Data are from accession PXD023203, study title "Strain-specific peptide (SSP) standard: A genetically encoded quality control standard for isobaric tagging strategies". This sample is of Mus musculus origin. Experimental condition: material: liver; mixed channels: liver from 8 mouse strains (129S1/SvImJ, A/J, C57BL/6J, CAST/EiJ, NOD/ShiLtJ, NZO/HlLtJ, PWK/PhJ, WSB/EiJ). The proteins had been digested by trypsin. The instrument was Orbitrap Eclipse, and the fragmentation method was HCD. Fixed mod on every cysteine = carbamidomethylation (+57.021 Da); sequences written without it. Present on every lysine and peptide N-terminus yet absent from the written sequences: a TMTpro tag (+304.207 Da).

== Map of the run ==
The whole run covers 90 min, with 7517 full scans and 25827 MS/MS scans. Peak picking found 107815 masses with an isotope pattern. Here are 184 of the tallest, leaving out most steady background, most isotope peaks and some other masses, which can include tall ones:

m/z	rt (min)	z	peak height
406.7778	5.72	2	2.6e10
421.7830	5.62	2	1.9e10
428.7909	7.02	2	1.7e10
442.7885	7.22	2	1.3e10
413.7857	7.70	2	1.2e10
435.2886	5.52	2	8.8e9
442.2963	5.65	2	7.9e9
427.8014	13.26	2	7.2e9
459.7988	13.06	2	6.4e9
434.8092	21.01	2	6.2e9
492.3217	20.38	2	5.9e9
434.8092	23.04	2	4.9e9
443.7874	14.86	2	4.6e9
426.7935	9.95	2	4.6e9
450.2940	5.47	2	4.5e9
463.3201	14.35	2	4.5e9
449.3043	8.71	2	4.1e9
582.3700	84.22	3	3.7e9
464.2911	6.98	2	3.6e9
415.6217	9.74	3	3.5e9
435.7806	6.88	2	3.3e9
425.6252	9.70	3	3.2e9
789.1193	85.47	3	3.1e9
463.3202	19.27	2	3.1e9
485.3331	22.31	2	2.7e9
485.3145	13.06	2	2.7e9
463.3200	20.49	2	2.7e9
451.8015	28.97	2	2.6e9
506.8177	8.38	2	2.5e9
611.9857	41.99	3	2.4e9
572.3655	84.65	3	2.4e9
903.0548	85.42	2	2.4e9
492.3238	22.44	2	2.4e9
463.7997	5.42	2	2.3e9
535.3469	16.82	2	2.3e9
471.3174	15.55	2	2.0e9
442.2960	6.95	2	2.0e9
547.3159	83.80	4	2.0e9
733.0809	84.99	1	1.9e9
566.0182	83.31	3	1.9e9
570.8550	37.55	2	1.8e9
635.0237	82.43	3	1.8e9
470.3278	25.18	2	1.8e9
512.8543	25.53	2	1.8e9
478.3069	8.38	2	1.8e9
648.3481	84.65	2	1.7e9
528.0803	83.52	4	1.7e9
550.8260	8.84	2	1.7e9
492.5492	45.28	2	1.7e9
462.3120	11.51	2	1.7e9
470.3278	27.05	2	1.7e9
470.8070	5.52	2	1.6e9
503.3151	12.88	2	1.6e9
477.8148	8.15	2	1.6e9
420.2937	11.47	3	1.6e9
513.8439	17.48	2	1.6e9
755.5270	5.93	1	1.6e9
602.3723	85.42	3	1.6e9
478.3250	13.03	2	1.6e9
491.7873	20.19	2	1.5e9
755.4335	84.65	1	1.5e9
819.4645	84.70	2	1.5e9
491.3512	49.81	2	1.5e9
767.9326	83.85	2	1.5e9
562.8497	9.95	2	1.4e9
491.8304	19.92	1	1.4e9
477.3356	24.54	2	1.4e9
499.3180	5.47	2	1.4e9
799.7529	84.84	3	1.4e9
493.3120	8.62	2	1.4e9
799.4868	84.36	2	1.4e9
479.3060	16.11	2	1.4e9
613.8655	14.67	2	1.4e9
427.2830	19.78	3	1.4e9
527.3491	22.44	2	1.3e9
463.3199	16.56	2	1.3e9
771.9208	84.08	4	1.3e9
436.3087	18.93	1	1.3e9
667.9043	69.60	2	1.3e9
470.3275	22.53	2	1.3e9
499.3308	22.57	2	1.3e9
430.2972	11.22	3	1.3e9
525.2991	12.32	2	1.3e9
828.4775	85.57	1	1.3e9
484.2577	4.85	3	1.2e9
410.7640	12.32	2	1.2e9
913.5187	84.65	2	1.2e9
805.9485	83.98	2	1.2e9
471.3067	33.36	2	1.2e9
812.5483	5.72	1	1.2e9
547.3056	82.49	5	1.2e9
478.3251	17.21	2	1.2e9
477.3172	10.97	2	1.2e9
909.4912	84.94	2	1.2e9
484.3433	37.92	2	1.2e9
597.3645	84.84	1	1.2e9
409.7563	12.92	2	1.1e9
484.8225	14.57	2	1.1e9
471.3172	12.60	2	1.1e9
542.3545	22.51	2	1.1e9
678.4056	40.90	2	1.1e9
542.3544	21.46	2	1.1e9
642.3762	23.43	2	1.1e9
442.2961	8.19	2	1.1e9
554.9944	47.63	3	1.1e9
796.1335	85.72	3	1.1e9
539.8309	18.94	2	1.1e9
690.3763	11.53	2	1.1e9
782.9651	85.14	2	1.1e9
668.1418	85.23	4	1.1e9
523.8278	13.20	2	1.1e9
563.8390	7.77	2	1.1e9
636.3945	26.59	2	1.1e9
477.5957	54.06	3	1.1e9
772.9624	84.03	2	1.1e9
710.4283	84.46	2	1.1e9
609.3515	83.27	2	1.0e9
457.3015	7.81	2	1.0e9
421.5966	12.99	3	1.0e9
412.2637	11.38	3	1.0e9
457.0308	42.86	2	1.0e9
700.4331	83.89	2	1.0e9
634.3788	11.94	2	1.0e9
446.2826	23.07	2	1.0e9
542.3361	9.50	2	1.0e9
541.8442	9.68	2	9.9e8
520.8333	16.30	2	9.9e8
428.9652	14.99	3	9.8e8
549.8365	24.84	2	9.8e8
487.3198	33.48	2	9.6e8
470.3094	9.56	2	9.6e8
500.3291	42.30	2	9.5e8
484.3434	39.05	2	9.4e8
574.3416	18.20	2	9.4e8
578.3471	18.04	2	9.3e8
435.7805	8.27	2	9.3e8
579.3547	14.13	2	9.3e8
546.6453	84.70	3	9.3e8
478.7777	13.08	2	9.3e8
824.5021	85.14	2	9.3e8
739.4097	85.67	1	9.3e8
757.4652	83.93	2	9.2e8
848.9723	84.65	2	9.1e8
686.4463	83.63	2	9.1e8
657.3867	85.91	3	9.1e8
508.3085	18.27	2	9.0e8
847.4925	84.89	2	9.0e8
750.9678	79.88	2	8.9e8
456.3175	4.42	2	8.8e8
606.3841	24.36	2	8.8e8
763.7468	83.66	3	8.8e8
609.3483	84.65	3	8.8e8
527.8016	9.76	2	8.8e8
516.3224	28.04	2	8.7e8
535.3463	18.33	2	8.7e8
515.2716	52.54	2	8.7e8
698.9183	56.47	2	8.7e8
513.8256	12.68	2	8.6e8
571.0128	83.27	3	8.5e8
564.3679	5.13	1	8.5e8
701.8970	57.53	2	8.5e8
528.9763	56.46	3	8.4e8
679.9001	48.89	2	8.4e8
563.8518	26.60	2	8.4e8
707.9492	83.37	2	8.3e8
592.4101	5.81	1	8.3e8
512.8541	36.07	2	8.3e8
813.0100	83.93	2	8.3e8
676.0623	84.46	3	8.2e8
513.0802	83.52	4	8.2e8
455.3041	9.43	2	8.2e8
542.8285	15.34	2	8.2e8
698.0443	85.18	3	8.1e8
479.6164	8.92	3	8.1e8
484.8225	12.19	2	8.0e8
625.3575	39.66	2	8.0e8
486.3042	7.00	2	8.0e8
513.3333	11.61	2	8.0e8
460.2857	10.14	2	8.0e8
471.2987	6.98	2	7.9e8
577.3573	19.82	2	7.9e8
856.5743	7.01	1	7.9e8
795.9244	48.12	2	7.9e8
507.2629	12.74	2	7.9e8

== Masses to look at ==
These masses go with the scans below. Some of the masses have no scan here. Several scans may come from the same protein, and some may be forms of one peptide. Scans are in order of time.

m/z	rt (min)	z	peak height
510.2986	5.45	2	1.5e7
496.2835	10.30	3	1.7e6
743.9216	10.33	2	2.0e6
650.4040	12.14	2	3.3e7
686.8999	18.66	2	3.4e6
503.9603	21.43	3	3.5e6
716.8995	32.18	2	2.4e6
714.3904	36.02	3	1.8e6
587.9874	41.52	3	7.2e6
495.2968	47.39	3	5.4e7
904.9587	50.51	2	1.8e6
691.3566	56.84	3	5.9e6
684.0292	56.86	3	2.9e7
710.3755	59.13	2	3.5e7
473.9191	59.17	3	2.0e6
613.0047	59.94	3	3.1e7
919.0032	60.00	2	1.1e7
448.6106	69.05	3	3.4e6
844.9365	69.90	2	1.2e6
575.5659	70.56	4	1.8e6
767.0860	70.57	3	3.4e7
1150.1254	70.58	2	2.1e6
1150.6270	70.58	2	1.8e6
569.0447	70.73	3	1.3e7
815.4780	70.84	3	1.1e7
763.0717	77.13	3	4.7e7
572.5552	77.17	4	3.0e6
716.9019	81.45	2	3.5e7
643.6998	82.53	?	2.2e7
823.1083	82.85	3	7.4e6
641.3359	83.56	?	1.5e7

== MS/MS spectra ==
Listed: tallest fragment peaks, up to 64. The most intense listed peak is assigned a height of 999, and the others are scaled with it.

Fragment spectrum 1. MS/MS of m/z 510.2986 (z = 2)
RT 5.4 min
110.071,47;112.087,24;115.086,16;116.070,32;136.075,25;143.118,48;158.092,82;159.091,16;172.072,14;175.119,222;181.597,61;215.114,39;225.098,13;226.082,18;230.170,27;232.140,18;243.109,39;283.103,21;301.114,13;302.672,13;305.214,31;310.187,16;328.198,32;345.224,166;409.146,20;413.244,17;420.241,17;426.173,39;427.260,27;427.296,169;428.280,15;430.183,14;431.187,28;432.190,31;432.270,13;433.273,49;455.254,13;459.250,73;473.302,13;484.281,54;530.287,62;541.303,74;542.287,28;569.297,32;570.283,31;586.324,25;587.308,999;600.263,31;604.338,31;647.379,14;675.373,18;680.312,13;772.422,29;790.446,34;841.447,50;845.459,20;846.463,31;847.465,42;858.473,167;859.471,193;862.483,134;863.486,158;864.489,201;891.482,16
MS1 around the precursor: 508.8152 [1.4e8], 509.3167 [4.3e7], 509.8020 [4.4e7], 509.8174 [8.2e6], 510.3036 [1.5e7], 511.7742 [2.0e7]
Peak identities:
- 587.308: b3-NH3
- 175.119: y1
- 345.224: y3
- 158.092: y1-NH3
- 530.287: b2-NH3
- 433.273: b1
- 215.114: y2-NH3
- 243.109: NGA internal
- 328.198: y3-NH3
- 604.338: b3
- 305.214: whole tag
- 586.324: b3-H2O
- 112.087: imm. R-NH3
- 232.140: y2
- 675.373: b4
- 647.379: a4
- 172.072: NG internal
Plausible peptides:
- QNGAIGR (0.95)
Source protein: ATP-dependent RNA helicase DHX15 (Dhx15, O35286)

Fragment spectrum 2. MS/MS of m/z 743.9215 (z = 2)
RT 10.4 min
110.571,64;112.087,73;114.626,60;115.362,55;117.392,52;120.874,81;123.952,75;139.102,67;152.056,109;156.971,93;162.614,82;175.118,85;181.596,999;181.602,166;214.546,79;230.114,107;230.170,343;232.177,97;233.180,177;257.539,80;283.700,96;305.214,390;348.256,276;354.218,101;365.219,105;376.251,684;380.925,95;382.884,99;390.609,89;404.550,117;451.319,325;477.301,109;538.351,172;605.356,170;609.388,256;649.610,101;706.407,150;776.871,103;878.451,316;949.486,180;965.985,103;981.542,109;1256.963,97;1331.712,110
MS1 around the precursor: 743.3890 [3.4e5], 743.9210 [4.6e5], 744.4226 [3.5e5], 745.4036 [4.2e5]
Peak identities:
- 376.251: b1
- 305.214: whole tag
- 451.319: y1
- 878.451: b6
- 348.256: a1
- 609.388: y3
- 949.486: b7
- 538.351: y2
- 605.356: b3
- 706.407: b4
- 477.301: b2
Plausible peptides:
- ATQTGDASK (0.99)
Source protein: Filamin-B (Flnb, Q80X90)

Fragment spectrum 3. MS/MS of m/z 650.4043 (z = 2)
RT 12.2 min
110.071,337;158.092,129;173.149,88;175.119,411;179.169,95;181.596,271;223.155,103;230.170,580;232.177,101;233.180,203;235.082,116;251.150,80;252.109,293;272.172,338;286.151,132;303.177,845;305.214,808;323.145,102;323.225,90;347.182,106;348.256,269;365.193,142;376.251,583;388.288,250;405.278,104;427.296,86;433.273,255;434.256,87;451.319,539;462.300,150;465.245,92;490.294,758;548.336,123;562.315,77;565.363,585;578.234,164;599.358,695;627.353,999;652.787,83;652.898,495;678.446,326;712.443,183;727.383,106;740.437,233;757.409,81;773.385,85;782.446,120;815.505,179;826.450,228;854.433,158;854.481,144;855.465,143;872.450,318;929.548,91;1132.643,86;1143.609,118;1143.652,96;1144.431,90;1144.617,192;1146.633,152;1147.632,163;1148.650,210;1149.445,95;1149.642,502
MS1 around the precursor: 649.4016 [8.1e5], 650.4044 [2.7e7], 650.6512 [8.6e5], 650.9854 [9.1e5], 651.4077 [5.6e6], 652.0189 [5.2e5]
Peak identities: none made
Plausible peptides: none found

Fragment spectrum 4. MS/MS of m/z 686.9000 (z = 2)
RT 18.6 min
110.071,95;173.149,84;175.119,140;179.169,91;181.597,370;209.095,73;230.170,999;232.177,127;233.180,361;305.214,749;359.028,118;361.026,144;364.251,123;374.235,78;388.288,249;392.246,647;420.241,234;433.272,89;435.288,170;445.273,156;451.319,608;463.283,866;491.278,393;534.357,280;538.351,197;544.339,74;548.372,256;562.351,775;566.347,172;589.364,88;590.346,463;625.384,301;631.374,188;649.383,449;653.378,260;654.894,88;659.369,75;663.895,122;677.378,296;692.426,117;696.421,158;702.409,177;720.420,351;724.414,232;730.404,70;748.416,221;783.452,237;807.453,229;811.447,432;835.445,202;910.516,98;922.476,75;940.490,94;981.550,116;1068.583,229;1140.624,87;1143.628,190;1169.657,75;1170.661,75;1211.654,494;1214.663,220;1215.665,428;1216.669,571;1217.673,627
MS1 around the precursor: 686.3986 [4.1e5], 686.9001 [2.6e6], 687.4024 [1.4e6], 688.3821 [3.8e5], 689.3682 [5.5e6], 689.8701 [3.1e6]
Peak identities:
- 463.283: b2
- 562.351: b3
- 305.214: whole tag
- 392.246: b1
- 451.319: y1
- 649.383: b4
- 811.447: y5
- 491.278: y7^2
- 720.420: b5
- 534.357: a3
- 653.378: y3
- 724.414: y4
- 807.453: b6
- 631.374: b4-H2O
- 702.409: b5-H2O
- 566.347: y2
- 435.288: a2
- 445.273: b2-H2O
- 364.251: a1
- 692.426: a5
- 981.550: y7
- 910.516: y6
- 922.476: b7
- 544.339: b3-H2O
Plausible peptides:
- SAVSASS[Formyl]K (0.30)
- SAVSAS[Formyl]SK (0.30)
- SAVS[Formyl]ASSK (0.25)
Source protein: Cytochrome b-c1 complex subunit 7 (Uqcrb, Q9D855)

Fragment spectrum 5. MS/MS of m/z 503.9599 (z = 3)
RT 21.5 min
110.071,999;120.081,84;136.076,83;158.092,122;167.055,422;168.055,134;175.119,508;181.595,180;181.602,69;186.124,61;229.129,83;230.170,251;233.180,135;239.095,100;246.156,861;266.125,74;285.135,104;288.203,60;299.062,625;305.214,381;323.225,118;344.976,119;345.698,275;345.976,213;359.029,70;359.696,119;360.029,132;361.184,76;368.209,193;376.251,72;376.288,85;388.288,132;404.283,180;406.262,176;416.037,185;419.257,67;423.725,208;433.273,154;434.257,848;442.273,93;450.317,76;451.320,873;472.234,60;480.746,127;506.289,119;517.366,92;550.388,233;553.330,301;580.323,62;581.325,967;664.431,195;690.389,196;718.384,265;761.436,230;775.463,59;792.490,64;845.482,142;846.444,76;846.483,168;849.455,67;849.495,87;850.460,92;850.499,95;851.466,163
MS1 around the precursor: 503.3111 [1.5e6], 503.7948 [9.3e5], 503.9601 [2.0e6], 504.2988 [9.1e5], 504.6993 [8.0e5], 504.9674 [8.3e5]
Peak identities:
- 110.071: imm. H
- 581.325: b2
- 451.320: y1
- 434.257: b1
- 305.214: whole tag
- 553.330: a2
- 718.384: b3
- 550.388: y2
- 423.725: b4^2
- 690.389: a3
- 664.431: y3
- 406.262: a1
- 480.746: b5^2
- 359.696: b3^2
- 285.135: FH internal
- 120.081: imm. F
- 846.444: b4
- 266.125: HQ internal
- 792.490: y4
- 472.234: b5-NH3^2
- 775.463: y4-NH3
Plausible peptides:
- EFHQNVK (0.99)
Source protein: Cysteine and histidine-rich domain-containing protein 1 (Chordc1, Q9D1P4)

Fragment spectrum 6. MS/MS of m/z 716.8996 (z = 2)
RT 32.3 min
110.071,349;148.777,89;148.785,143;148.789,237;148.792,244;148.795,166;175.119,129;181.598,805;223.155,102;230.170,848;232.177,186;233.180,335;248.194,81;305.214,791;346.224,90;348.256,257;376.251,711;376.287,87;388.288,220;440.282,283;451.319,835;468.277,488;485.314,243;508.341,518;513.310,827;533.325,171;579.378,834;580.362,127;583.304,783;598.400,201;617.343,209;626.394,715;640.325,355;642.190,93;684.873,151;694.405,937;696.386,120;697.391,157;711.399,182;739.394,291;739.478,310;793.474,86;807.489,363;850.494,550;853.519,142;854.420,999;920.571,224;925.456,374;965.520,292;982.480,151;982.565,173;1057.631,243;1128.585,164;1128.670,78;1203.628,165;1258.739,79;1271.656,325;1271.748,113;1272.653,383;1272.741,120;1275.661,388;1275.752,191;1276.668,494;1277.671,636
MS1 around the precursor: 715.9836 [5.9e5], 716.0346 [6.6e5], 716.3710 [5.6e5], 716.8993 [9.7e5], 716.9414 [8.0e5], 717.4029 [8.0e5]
Peak identities:
- 854.420: b5
- 694.405: y4
- 451.319: y1
- 579.378: y3
- 305.214: whole tag
- 583.304: b2
- 850.494: y6
- 508.341: y2
- 468.277: b1
- 925.456: b6
- 640.325: b3
- 965.520: y7
- 739.394: b4
- 440.282: a1
- 711.399: a4
- 982.480: b7
- 793.474: y5
Plausible peptides:
- YDGVDAGK (0.99)
Source protein: Hydroxymethylglutaryl-CoA synthase, cytoplasmic (Hmgcs1, Q8JZK9)

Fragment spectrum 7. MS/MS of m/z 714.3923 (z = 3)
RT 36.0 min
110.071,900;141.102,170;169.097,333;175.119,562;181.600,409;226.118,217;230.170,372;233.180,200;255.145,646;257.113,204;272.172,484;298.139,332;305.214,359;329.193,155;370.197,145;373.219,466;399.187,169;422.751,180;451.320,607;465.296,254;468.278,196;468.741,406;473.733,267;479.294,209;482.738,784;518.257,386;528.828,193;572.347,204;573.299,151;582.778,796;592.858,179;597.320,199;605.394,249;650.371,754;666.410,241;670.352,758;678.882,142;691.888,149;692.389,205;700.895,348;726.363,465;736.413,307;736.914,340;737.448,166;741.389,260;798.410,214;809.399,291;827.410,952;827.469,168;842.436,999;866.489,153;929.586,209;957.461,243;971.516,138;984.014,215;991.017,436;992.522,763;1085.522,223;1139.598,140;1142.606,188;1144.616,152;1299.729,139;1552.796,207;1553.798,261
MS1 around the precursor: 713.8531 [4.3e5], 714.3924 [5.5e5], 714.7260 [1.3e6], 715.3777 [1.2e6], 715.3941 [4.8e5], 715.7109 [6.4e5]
Peak identities:
- 842.436: y8
- 670.352: y6
- 650.371: b9^2
- 255.145: y2-NH3
- 175.119: y1
- 272.172: y2
- 373.219: y3
- 305.214: whole tag
- 700.895: b10^2
- 736.914: b11^2 isotope
- 298.139: PAE internal
- 736.413: b11^2
- 1553.798: y15 isotope
- 741.389: y7
- 957.461: y9
- 1085.522: y10
- 479.294: b6^2
- 1552.796: y15
- 692.389: b10-H2O^2 isotope
- 572.347: b2-NH3
- 468.278: PASLV internal
- 528.828: b7^2
- 422.751: b5^2
- 592.858: b8^2
- 399.187: PAET internal
- 827.469: b5-NH3
- 573.299: y5
- 691.888: b10-H2O^2
- 1299.729: b9
Plausible peptides:
- QRPASLVQDTAPAETPR (0.99)
Source protein: Heme oxygenase 1 (Hmox1, P14901)

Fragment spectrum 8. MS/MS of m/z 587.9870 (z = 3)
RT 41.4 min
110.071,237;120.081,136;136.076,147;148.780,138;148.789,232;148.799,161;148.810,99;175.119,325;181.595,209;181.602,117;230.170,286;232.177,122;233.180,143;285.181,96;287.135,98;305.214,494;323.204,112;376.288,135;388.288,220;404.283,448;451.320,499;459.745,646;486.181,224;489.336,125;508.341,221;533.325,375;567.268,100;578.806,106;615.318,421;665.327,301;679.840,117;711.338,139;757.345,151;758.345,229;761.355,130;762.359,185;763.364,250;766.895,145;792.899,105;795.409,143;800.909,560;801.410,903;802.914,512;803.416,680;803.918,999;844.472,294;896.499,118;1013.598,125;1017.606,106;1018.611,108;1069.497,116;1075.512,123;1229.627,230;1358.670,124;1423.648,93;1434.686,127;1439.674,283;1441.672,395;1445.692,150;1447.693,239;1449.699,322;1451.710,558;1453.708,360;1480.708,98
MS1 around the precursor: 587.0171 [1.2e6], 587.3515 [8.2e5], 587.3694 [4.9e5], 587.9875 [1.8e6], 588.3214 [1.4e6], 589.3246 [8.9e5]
Peak identities: none made
Plausible peptides: not identified

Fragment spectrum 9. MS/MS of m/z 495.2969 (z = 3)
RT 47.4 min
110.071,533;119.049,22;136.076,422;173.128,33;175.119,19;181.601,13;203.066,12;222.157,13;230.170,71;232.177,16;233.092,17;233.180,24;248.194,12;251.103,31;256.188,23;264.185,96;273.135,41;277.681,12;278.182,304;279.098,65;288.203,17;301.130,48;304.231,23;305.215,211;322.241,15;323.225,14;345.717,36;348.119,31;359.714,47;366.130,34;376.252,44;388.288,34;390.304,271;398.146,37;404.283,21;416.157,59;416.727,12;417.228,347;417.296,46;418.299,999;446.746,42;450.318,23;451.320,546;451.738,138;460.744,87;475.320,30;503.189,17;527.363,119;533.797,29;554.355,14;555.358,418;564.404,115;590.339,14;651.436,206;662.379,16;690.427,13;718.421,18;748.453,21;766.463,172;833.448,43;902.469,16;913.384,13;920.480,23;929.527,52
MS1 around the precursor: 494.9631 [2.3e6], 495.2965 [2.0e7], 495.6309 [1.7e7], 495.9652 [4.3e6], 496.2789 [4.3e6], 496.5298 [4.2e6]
Peak identities:
- 418.299: b1
- 451.320: y1
- 110.071: imm. H
- 136.076: imm. Y
- 555.358: b2
- 417.228: b4^2
- 278.182: b2^2
- 390.304: a1
- 305.215: whole tag
- 651.436: y3
- 766.463: y4
- 451.738: b5-H2O^2
- 527.363: a2
- 564.404: y2
- 460.744: b5^2
- 279.098: YD internal
- 416.157: HYD internal
- 929.527: y5
- 301.130: HY internal
- 359.714: b3^2
- 833.448: b4
- 273.135: HY-CO internal
- 366.130: YDS internal
- 251.103: YD-CO internal
- 348.119: YDS-H2O internal
- 533.797: y6^2
- 920.480: b5
- 748.453: y4-H2O
- 718.421: b3
- 503.189: HYDS internal
- 902.469: b5-H2O
- 690.427: a3
- 203.066: DS internal
Plausible peptides:
- IHYDSIK (0.99)
Source protein: Dimethylglycine dehydrogenase, mitochondrial (Dmgdh, Q9DBT9)

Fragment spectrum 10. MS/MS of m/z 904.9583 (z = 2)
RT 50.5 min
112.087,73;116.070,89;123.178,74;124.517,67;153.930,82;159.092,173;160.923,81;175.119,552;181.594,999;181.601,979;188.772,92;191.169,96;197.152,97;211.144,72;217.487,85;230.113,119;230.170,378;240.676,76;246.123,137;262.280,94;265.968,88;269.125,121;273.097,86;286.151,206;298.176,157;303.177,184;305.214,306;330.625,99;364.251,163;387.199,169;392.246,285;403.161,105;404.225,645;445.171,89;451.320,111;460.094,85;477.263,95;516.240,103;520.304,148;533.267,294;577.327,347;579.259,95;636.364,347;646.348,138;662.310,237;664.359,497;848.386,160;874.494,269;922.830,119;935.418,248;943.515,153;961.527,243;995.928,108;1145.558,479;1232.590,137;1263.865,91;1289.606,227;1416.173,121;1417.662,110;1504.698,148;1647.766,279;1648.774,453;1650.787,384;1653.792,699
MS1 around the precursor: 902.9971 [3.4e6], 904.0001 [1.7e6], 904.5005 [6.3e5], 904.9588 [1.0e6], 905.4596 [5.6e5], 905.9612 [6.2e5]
Peak identities:
- 404.225: y3
- 175.119: y1
- 664.359: b4
- 1145.558: y9
- 577.327: b3
- 636.364: a4
- 305.214: whole tag
- 533.267: y4
- 392.246: b1
- 874.494: b6
- 935.418: y7
- 961.527: b7
- 662.310: y5
- 1289.606: y11
- 286.151: y2-NH3
- 303.177: y2
- 159.092: imm. W
- 387.199: y3-NH3
- 364.251: a1
- 848.386: y6
- 298.176: SPL internal
- 943.515: b7-H2O
- 520.304: b2
- 646.348: b4-H2O
- 1232.590: y10
- 230.113: TQ internal
- 1417.662: y12
- 403.161: SWE internal
- 516.240: y4-NH3
- 445.171: WEE internal
- 112.087: imm. R-NH3
- 211.144: PL internal
Plausible peptides:
- SQGSPLSWEETQR (0.99)
Source protein: Glutamate--cysteine ligase catalytic subunit (Gclc, P97494)

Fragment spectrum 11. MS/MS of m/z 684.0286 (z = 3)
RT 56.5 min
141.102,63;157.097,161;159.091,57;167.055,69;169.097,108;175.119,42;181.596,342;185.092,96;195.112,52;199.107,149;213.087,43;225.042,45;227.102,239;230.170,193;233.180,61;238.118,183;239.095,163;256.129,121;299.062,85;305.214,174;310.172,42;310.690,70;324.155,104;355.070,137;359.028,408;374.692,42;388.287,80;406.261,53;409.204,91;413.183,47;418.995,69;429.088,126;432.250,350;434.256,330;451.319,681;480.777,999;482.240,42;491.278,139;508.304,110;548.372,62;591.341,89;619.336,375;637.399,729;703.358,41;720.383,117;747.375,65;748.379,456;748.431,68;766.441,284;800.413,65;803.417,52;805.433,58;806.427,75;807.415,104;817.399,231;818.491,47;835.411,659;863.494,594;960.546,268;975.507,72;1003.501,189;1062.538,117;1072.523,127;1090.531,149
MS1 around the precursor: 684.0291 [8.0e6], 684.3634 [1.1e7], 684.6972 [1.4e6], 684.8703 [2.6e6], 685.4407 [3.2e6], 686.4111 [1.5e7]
Peak identities:
- 480.777: y5^2
- 637.399: y2
- 451.319: y1
- 835.411: b5
- 863.494: y4
- 748.379: b4
- 619.336: b3
- 432.250: y4^2
- 434.256: b1
- 766.441: y3
- 960.546: y5
- 227.102: PE internal
- 817.399: b5-H2O
- 1003.501: b7
- 238.118: SPA-H2O internal
- 305.214: whole tag
- 157.097: SP-CO internal
- 199.107: PE-CO internal
- 1090.531: b8
- 491.278: b2
- 1072.523: b8-H2O
- 256.129: SPA internal
- 720.383: a4
- 1062.538: a8
- 169.097: PA internal
- 324.155: PPE internal
- 807.415: a5
- 185.092: SP internal
- 591.341: a3
- 975.507: a7
- 310.690: y2-NH3^2
- 748.431: y3-H2O
- 141.102: PA-CO internal
- 159.091: imm. W
- 406.261: a1
- 195.112: PP internal
- 413.183: PEW internal
Plausible peptides:
- EGQESPASPPEWK (0.99)
Source protein: Dimethylglycine dehydrogenase, mitochondrial (Dmgdh, Q9DBT9)

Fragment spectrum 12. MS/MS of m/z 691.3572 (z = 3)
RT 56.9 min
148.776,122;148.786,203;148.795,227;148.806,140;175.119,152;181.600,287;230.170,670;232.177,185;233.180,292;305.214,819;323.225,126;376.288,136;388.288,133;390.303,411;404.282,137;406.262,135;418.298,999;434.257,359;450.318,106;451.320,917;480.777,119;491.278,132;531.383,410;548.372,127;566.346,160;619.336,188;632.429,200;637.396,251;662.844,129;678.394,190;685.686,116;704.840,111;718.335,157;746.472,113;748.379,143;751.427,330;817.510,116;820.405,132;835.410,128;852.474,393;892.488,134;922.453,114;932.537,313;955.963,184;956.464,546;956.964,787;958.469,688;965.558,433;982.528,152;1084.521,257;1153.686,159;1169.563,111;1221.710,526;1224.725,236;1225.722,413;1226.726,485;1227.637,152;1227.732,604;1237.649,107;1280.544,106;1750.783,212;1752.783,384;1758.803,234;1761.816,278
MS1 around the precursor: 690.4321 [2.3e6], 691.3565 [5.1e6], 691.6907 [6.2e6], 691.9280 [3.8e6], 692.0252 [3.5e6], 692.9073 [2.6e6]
Relative to scan 11, this peptide measures about 21.99 Da heavier. The peaks in common include scan 11's b1, b2, b3, b4, b5, y1 and y2. Moved by the same mass: scan 11's y5 to 982.528.
Peak identities:
- 451.320: y1
- 305.214: whole tag
- 434.257: b1
- 637.396: y2
- 619.336: b3
- 982.528: y5
- 748.379: b4
- 406.262: a1
- 491.278: b2
- 662.844: y9^2
- 835.410: b5
- 685.686: parent-NH3^3
- 1237.649: y8
Plausible peptides:
- EGQESPASPPEWK plus a sodium ion in place of a proton (+21.982 Da), site not determined (0.90)
Source protein: Dimethylglycine dehydrogenase, mitochondrial (Dmgdh, Q9DBT9)

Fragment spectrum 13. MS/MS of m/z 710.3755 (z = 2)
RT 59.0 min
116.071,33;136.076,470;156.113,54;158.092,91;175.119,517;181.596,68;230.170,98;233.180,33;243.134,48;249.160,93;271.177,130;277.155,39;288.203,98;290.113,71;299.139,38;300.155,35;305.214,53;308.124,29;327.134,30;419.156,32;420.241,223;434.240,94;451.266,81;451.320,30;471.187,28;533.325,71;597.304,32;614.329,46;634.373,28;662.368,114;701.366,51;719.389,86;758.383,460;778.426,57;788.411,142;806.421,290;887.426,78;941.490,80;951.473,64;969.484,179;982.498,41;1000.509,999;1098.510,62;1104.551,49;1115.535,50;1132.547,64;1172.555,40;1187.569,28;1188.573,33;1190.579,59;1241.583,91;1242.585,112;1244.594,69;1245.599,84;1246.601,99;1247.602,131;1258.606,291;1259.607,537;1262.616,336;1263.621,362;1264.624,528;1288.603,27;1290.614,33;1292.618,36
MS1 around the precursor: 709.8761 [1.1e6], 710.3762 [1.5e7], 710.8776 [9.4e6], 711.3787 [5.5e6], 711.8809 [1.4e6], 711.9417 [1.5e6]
Peak identities:
- 1000.509: y8
- 175.119: y1
- 136.076: imm. Y
- 758.383: y6
- 806.421: b5
- 420.241: b1
- 969.484: b6
- 788.411: b5-H2O
- 271.177: y2-NH3
- 662.368: b3
- 288.203: y2
- 434.240: y3-NH3
- 249.160: YL-CO internal
- 158.092: y1-NH3
- 719.389: b4
- 451.266: y3
- 941.490: a6
- 887.426: y7
- 290.113: GSY-H2O internal
- 533.325: b2
- 1132.547: b7
- 951.473: b6-H2O
- 778.426: a5
- 305.214: whole tag
- 701.366: y5
- 1104.551: a7
- 243.134: LE internal
- 614.329: y4
- 982.498: y8-H2O
- 277.155: YL internal
- 299.139: YY-CO internal
- 300.155: LEG internal
- 597.304: y4-NH3
- 327.134: YY internal
- 308.124: GSY internal
- 634.373: a3
- 471.187: GSYY internal
Plausible peptides:
- DLEGSYYLR (0.99)
Source protein: Dimethylglycine dehydrogenase, mitochondrial (Dmgdh, Q9DBT9)

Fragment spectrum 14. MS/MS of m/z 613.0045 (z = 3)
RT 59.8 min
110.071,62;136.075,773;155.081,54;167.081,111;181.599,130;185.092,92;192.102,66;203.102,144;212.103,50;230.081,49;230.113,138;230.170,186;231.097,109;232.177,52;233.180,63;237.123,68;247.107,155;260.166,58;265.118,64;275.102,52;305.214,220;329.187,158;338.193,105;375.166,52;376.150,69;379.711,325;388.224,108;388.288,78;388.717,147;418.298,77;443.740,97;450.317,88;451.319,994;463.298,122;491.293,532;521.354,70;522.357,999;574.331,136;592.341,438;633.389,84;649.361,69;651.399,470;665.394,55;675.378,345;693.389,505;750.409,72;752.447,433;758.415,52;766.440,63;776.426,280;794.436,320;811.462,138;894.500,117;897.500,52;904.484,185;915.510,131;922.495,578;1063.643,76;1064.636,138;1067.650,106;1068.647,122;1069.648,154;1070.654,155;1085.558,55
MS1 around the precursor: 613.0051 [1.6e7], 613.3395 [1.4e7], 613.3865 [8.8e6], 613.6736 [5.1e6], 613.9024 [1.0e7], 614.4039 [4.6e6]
Peak identities:
- 522.357: y2
- 451.319: y1
- 136.075: imm. Y
- 922.495: b5
- 491.293: b1
- 693.389: b3
- 651.399: y3
- 592.341: b2
- 752.447: y4
- 675.378: b3-H2O
- 794.436: b4
- 776.426: b4-H2O
- 305.214: whole tag
- 904.484: b5-H2O
- 247.107: YT-H2O internal
- 203.102: TT internal
- 230.113: TQ internal
- 574.331: b2-H2O
- 915.510: y5
- 463.298: a1
- 894.500: a5
- 231.097: TE internal
- 185.092: TT-H2O internal
- 633.389: y3-H2O
- 237.123: YT-CO internal
- 265.118: YT internal
- 766.440: a4
- 1085.558: b6
- 665.394: a3
- 897.500: y5-H2O
- 212.103: TQ-H2O internal
Plausible peptides:
- WTTTQYTEAK (0.99)
Source protein: Dimethylglycine dehydrogenase, mitochondrial (Dmgdh, Q9DBT9)

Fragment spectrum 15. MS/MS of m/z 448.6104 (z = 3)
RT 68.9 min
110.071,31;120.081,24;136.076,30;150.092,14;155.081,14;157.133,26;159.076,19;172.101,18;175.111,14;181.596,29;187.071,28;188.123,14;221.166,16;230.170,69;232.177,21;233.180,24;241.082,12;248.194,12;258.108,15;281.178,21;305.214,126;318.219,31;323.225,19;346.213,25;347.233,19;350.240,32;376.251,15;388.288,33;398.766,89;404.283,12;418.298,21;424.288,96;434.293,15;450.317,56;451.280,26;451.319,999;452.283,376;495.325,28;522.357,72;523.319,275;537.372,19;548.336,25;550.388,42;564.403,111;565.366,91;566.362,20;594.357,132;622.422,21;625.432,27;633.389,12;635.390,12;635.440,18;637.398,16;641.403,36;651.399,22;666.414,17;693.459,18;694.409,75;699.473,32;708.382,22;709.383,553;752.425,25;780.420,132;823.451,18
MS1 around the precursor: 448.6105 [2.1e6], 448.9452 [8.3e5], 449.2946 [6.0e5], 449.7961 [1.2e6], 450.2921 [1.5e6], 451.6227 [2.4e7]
Peak identities:
- 451.319: y1
- 709.383: b4
- 452.283: b1
- 523.319: b2
- 780.420: b5
- 594.357: b3
- 305.214: whole tag
- 564.403: y2
- 424.288: a1
- 187.071: AD internal
- 495.325: a2
- 752.425: a5
- 120.081: imm. F
- 566.362: a3
- 159.076: AD-CO internal
- 635.440: y3
- 258.108: AAD internal
- 434.293: y1-NH3
Plausible peptides:
- FAADAIK (0.99)
Source protein: Transaldolase (Taldo1, Q93092)

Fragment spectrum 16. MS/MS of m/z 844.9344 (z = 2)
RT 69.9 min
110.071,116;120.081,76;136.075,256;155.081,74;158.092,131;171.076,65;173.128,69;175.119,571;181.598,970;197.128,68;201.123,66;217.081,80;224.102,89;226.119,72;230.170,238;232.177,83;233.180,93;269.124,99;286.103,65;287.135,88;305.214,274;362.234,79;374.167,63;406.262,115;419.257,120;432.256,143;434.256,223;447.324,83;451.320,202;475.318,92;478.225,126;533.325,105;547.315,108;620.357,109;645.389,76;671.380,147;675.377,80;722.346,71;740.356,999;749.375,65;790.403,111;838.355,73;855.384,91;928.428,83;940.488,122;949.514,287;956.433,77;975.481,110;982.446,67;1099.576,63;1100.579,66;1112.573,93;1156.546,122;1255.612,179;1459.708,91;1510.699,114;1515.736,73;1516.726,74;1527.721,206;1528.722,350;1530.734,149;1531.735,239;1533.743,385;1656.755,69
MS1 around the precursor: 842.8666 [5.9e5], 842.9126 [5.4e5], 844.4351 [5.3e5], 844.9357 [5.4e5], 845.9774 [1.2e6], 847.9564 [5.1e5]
Peak identities:
- 740.356: y6
- 175.119: y1
- 949.514: b6
- 305.214: whole tag
- 136.075: imm. Y
- 434.256: b1
- 1255.612: y11
- 158.092: y1-NH3
- 478.225: y4
- 1156.546: y10
- 406.262: a1
- 620.357: b3
- 533.325: b2
- 1112.573: b7
- 855.384: y7
- 287.135: y2-NH3
- 956.433: y8
- 838.355: y7-NH3
- 722.346: y6-H2O
- 374.167: y3-NH3
Plausible peptides:
- EVSLTDYVSSER (0.99)
Source protein: 85/88 kDa calcium-independent phospholipase A2 (Pla2g6, P97819)
Likely co-fragmented peptide: NQQDGQLEESPGSWPGAGTIR, 3+, precursor 844.42. Ions: b2 547.315, y7 671.380, b3 675.377, b4 790.403, b6 975.481, b11 1530.734

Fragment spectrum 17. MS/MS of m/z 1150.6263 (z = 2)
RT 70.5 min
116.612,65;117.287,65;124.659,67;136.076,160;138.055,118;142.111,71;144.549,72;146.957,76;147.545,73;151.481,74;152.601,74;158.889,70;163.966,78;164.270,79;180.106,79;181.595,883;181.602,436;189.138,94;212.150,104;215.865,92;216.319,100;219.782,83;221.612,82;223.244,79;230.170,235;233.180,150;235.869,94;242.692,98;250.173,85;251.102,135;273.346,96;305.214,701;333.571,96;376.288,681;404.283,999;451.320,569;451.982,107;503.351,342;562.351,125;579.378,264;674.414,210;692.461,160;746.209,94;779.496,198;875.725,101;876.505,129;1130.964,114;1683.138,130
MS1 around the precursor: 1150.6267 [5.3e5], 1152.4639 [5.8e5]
Peak identities:
- 404.283: b1
- 305.214: whole tag
- 376.288: a1
- 451.320: y1
- 503.351: b2
- 579.378: y2
- 674.414: b4
- 779.496: y4
- 692.461: y3
- 136.076: imm. Y
- 251.102: SY internal
- 876.505: b6
- 562.351: y2-NH3
Plausible peptides:
- VVGNTTSGSYSYSIQK at M+1 (0.99)
Source protein: Dimethylglycine dehydrogenase, mitochondrial (Dmgdh, Q9DBT9)

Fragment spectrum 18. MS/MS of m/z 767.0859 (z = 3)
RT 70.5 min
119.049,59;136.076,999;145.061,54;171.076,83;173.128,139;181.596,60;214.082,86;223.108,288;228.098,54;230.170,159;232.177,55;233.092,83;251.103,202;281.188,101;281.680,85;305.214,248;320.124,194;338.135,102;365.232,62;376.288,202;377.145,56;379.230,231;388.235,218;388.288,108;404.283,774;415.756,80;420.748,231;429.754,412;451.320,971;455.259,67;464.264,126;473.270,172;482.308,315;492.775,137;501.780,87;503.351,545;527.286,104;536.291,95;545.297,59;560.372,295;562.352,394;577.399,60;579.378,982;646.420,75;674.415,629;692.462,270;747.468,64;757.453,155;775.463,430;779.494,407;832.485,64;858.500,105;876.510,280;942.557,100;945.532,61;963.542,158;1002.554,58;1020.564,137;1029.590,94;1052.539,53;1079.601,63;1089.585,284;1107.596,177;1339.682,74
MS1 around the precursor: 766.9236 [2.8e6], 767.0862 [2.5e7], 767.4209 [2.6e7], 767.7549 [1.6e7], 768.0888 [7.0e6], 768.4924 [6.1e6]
Peak identities:
- 136.076: imm. Y
- 579.378: y2
- 451.320: y1
- 404.283: b1
- 674.415: b4
- 503.351: b2
- 775.463: b5
- 779.494: y4
- 562.352: y2-NH3
- 560.372: b3
- 223.108: SY-CO internal
- 1089.585: b9-H2O
- 876.510: b6
- 692.462: y3
- 305.214: whole tag
- 376.288: a1
- 251.103: SY internal
- 320.124: SYS-H2O internal
- 1107.596: b9
- 963.542: b7
- 757.453: b5-H2O
- 1020.564: b8
- 858.500: b6-H2O
- 338.135: SYS internal
- 942.557: y5
- 1029.590: y6
- 281.680: y2-NH3^2
- 233.092: SY-H2O internal
- 646.420: a4
- 1339.682: b11-H2O
- 747.468: a5
- 1079.601: a9
- 945.532: b7-H2O
- 1002.554: b8-H2O
- 145.061: SG internal
Plausible peptides:
- VVGNTTSGSYSYSIQK (0.99)
Source protein: Dimethylglycine dehydrogenase, mitochondrial (Dmgdh, Q9DBT9)

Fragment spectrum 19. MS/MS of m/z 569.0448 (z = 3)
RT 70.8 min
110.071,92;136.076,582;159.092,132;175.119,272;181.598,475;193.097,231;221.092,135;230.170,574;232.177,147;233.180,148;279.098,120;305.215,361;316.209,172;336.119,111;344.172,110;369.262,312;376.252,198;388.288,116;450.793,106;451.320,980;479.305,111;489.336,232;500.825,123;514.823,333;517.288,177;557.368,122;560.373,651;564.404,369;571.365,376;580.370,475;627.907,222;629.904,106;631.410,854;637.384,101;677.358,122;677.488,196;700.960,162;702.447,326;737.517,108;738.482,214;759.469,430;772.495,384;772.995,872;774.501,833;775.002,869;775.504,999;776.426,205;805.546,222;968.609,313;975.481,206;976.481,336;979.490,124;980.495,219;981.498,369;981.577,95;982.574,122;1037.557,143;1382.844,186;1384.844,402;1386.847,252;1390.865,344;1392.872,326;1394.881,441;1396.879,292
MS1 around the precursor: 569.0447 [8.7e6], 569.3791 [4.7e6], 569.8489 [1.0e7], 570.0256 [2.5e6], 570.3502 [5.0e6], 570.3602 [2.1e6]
Peak identities:
- 451.320: y1
- 136.076: imm. Y
- 571.365: b5^2
- 564.404: y2
- 305.215: whole tag
- 514.823: b4^2
- 968.609: y6
- 369.262: b1^2
- 627.907: b6^2
- 805.546: y5
- 677.488: y3
- 479.305: b3^2
- 737.517: b1
- 450.793: b2^2
Plausible peptides:
- KYGALLK (0.99)
Source protein: Dimethylglycine dehydrogenase, mitochondrial (Dmgdh, Q9DBT9)

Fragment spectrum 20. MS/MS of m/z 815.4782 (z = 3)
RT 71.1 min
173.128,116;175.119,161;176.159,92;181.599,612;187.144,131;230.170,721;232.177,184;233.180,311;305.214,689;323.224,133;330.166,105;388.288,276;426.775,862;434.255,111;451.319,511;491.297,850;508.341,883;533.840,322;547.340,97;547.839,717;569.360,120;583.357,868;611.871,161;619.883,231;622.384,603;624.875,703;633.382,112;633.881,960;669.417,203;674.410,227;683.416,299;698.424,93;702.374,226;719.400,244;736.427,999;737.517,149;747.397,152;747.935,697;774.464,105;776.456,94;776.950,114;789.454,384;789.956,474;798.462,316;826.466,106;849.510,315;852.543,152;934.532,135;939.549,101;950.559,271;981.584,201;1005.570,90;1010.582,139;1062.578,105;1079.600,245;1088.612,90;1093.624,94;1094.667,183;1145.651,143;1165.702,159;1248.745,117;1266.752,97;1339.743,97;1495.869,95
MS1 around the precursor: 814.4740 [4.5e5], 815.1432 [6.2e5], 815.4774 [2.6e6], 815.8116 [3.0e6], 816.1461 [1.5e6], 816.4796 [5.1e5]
Peak identities:
- 736.427: y4
- 633.881: b6^2
- 508.341: y2
- 583.357: b5^2
- 426.775: b2^2
- 491.297: b3^2
- 547.839: b4^2
- 624.875: b6-H2O^2
- 747.935: b8^2
- 305.214: whole tag
- 622.384: y3
- 451.319: y1
- 789.956: b9-H2O^2 isotope
- 789.454: b9-H2O^2
- 798.462: b9^2
- 849.510: y5
- 683.416: b7^2
- 950.559: y6
- 1079.600: y7
- 719.400: y4-NH3
- 674.410: b7-H2O^2
- 981.584: b3
- 1094.667: b4
- 1165.702: b5
- 852.543: b2
- 737.517: b1
- 1248.745: b6-H2O
- 1062.578: y7-NH3
- 330.166: TVE internal
- 1266.752: b6
Plausible peptides:
- KDEIATVETINNGK (0.99)
Source protein: 4-trimethylaminobutyraldehyde dehydrogenase (Aldh9a1, Q9JLJ2)

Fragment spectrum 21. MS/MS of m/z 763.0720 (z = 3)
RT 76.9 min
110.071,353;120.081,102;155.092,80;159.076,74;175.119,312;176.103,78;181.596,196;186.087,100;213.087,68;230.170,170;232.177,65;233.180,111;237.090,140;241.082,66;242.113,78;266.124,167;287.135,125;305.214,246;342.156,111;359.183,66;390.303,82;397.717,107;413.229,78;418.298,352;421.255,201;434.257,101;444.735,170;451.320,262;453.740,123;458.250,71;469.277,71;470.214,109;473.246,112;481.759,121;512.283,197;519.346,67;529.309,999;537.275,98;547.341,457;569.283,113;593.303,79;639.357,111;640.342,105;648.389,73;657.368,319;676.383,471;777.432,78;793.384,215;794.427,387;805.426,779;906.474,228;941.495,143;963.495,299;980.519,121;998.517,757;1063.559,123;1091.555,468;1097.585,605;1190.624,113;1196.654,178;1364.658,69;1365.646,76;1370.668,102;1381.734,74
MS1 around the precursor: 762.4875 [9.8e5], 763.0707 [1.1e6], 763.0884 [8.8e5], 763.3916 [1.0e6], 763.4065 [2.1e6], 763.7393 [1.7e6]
Peak identities:
- 529.309: y5
- 805.426: b4
- 998.517: y9
- 1097.585: y10
- 676.383: b3
- 1091.555: b7
- 547.341: b2
- 794.427: y7
- 110.071: imm. H
- 418.298: b1
- 657.368: y6
- 175.119: y1
- 963.495: b6
- 305.214: whole tag
- 906.474: b5
- 512.283: y5-NH3
- 1196.654: y11
- 266.124: HQ internal
- 941.495: y8
- 287.135: TGQ internal
- 1063.559: a7
- 1190.624: b8
- 342.156: GFH internal
- 639.357: y6-H2O
- 470.214: GFHQ internal
- 397.717: y7^2
- 640.342: y6-NH3
- 120.081: imm. F
- 186.087: GQ internal
- 390.303: a1
- 777.432: a4
- 242.113: PGS internal
- 1381.734: y13
- 159.076: TG internal
- 648.389: a3
- 519.346: a2
Plausible peptides:
- LEEETGQVVGFHQPGSIR (0.99)
Source protein: Dimethylglycine dehydrogenase, mitochondrial (Dmgdh, Q9DBT9)

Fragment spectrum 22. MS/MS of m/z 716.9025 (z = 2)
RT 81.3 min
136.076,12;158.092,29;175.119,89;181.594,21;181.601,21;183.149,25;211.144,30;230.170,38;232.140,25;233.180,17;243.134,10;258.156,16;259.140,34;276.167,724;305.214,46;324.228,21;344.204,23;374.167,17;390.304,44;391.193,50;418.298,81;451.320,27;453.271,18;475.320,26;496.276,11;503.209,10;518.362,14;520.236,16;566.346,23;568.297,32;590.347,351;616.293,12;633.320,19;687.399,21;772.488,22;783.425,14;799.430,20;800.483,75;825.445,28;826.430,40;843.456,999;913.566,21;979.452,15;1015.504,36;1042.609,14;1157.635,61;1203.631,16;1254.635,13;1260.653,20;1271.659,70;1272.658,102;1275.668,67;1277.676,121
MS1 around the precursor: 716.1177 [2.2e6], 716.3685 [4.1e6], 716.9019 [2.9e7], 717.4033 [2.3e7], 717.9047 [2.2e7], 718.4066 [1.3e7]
Peak identities:
- 843.456: y7
- 276.167: y2
- 590.347: b3
- 175.119: y1
- 418.298: b1
- 800.483: b5
- 1157.635: b8
- 391.193: y3
- 305.214: whole tag
- 390.304: a1
- 826.430: y7-NH3
- 1015.504: y9
- 259.140: y2-NH3
- 568.297: PLLED internal
- 211.144: PL internal
- 158.092: y1-NH3
- 825.445: y7-H2O
- 475.320: b2
- 183.149: PL-CO internal
- 772.488: a5
- 687.399: b4
- 913.566: b6
- 324.228: PLL internal
- 633.320: y5
- 453.271: PLLE internal
- 374.167: y3-NH3
- 520.236: y4
- 258.156: y2-H2O
- 1042.609: b7
- 616.293: y5-NH3
- 243.134: LE internal
- 503.209: y4-NH3
Plausible peptides:
- LGDPLLEDTR (0.99)
Source protein: 4-trimethylaminobutyraldehyde dehydrogenase (Aldh9a1, Q9JLJ2)

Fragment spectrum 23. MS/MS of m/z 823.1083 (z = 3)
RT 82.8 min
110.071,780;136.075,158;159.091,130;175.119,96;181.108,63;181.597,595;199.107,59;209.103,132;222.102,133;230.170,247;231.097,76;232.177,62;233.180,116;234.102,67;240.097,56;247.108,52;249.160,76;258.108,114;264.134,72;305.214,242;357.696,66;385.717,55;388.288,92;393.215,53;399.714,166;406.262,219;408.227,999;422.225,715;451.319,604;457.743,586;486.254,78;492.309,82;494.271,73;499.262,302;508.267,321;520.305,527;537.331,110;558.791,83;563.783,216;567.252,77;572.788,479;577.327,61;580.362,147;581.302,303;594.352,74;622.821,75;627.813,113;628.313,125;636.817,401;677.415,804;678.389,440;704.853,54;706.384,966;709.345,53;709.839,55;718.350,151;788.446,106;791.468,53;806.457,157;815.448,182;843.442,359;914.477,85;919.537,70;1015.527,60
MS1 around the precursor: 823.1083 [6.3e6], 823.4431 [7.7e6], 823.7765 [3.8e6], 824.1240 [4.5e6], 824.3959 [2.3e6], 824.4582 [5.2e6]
Peak identities:
- 706.384: b3
- 677.415: y3
- 110.071: imm. H
- 422.225: b4^2
- 451.319: y1
- 457.743: b5^2
- 520.305: b2
- 572.788: b7^2
- 678.389: a3
- 636.817: b8^2
- 843.442: b4
- 508.267: b6^2
- 499.262: b6-H2O^2
- 305.214: whole tag
- 406.262: b1
- 563.783: b7-H2O^2
- 815.448: a4
- 136.075: imm. Y
- 806.457: y4
- 718.350: b9^2
- 580.362: y2
- 209.103: HA internal
- 159.091: imm. W
- 628.313: b8-H2O^2 isotope
- 258.108: EQ internal
- 627.813: b8-H2O^2
- 788.446: y4-H2O
- 914.477: b5
- 492.309: a2
- 231.097: TE internal
- 919.537: y5
- 181.108: HA-CO internal
- 1015.527: b6
- 240.097: EQ-H2O internal
- 709.839: b9-NH3^2
- 709.345: b9-H2O^2
Plausible peptides:
- TNWHATEQYIIEPEK (0.99)
Source protein: Dimethylglycine dehydrogenase, mitochondrial (Dmgdh, Q9DBT9)

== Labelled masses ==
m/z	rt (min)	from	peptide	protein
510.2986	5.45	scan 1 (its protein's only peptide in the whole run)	QNGAIGR	Dhx15 (rests on one peptide)
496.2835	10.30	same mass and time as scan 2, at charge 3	ATQTGDASK	Flnb
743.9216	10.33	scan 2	ATQTGDASK	Flnb
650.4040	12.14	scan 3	unknown	-
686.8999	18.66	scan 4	SAVSASS[Formyl]K (site uncertain)	Uqcrb
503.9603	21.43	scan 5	EFHQNVK	Chordc1
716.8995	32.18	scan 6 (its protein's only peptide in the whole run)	YDGVDAGK	Hmgcs1 (rests on one peptide)
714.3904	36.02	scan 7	QRPASLVQDTAPAETPR	Hmox1
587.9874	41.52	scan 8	unknown	-
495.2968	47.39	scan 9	IHYDSIK	Dmgdh
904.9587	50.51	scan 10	SQGSPLSWEETQR	Gclc
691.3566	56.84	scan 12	EGQESPASPPEWK with a sodium ion in place of a proton (+21.982 Da) (unlocalised)	Dmgdh
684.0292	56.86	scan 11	EGQESPASPPEWK	Dmgdh
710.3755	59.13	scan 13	DLEGSYYLR	Dmgdh
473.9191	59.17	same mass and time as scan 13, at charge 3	DLEGSYYLR	Dmgdh
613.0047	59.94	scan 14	WTTTQYTEAK	Dmgdh
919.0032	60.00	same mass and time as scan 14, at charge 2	WTTTQYTEAK	Dmgdh
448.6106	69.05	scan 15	FAADAIK	Taldo1
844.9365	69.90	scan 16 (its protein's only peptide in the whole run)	EVSLTDYVSSER	Pla2g6 (rests on one peptide)
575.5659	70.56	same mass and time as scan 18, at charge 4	VVGNTTSGSYSYSIQK	Dmgdh
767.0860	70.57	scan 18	VVGNTTSGSYSYSIQK	Dmgdh
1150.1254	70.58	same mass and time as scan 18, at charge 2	VVGNTTSGSYSYSIQK	Dmgdh
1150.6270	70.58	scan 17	VVGNTTSGSYSYSIQK at M+1	Dmgdh
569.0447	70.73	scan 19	KYGALLK	Dmgdh
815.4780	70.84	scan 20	KDEIATVETINNGK	Aldh9a1
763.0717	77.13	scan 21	LEEETGQVVGFHQPGSIR	Dmgdh
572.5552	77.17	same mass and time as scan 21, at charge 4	LEEETGQVVGFHQPGSIR	Dmgdh
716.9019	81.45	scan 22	LGDPLLEDTR	Aldh9a1
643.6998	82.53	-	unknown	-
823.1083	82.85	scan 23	TNWHATEQYIIEPEK	Dmgdh
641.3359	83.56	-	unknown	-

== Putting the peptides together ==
- Scans 9, 11, 12, 13, 14, 17, 18, 19, 21 and 23: 8 peptides of Dimethylglycine dehydrogenase, mitochondrial (Dmgdh, Q9DBT9). These scans cover residues 28-40, 101-107, 112-129, 147-161, 201-207, 286-294, 428-437 and 789-804 of its 869 residues.
- Scans 20 and 22: 2 peptides of 4-trimethylaminobutyraldehyde dehydrogenase (Aldh9a1, Q9JLJ2). These scans cover residues 88-101 and 317-326 of its 494 residues.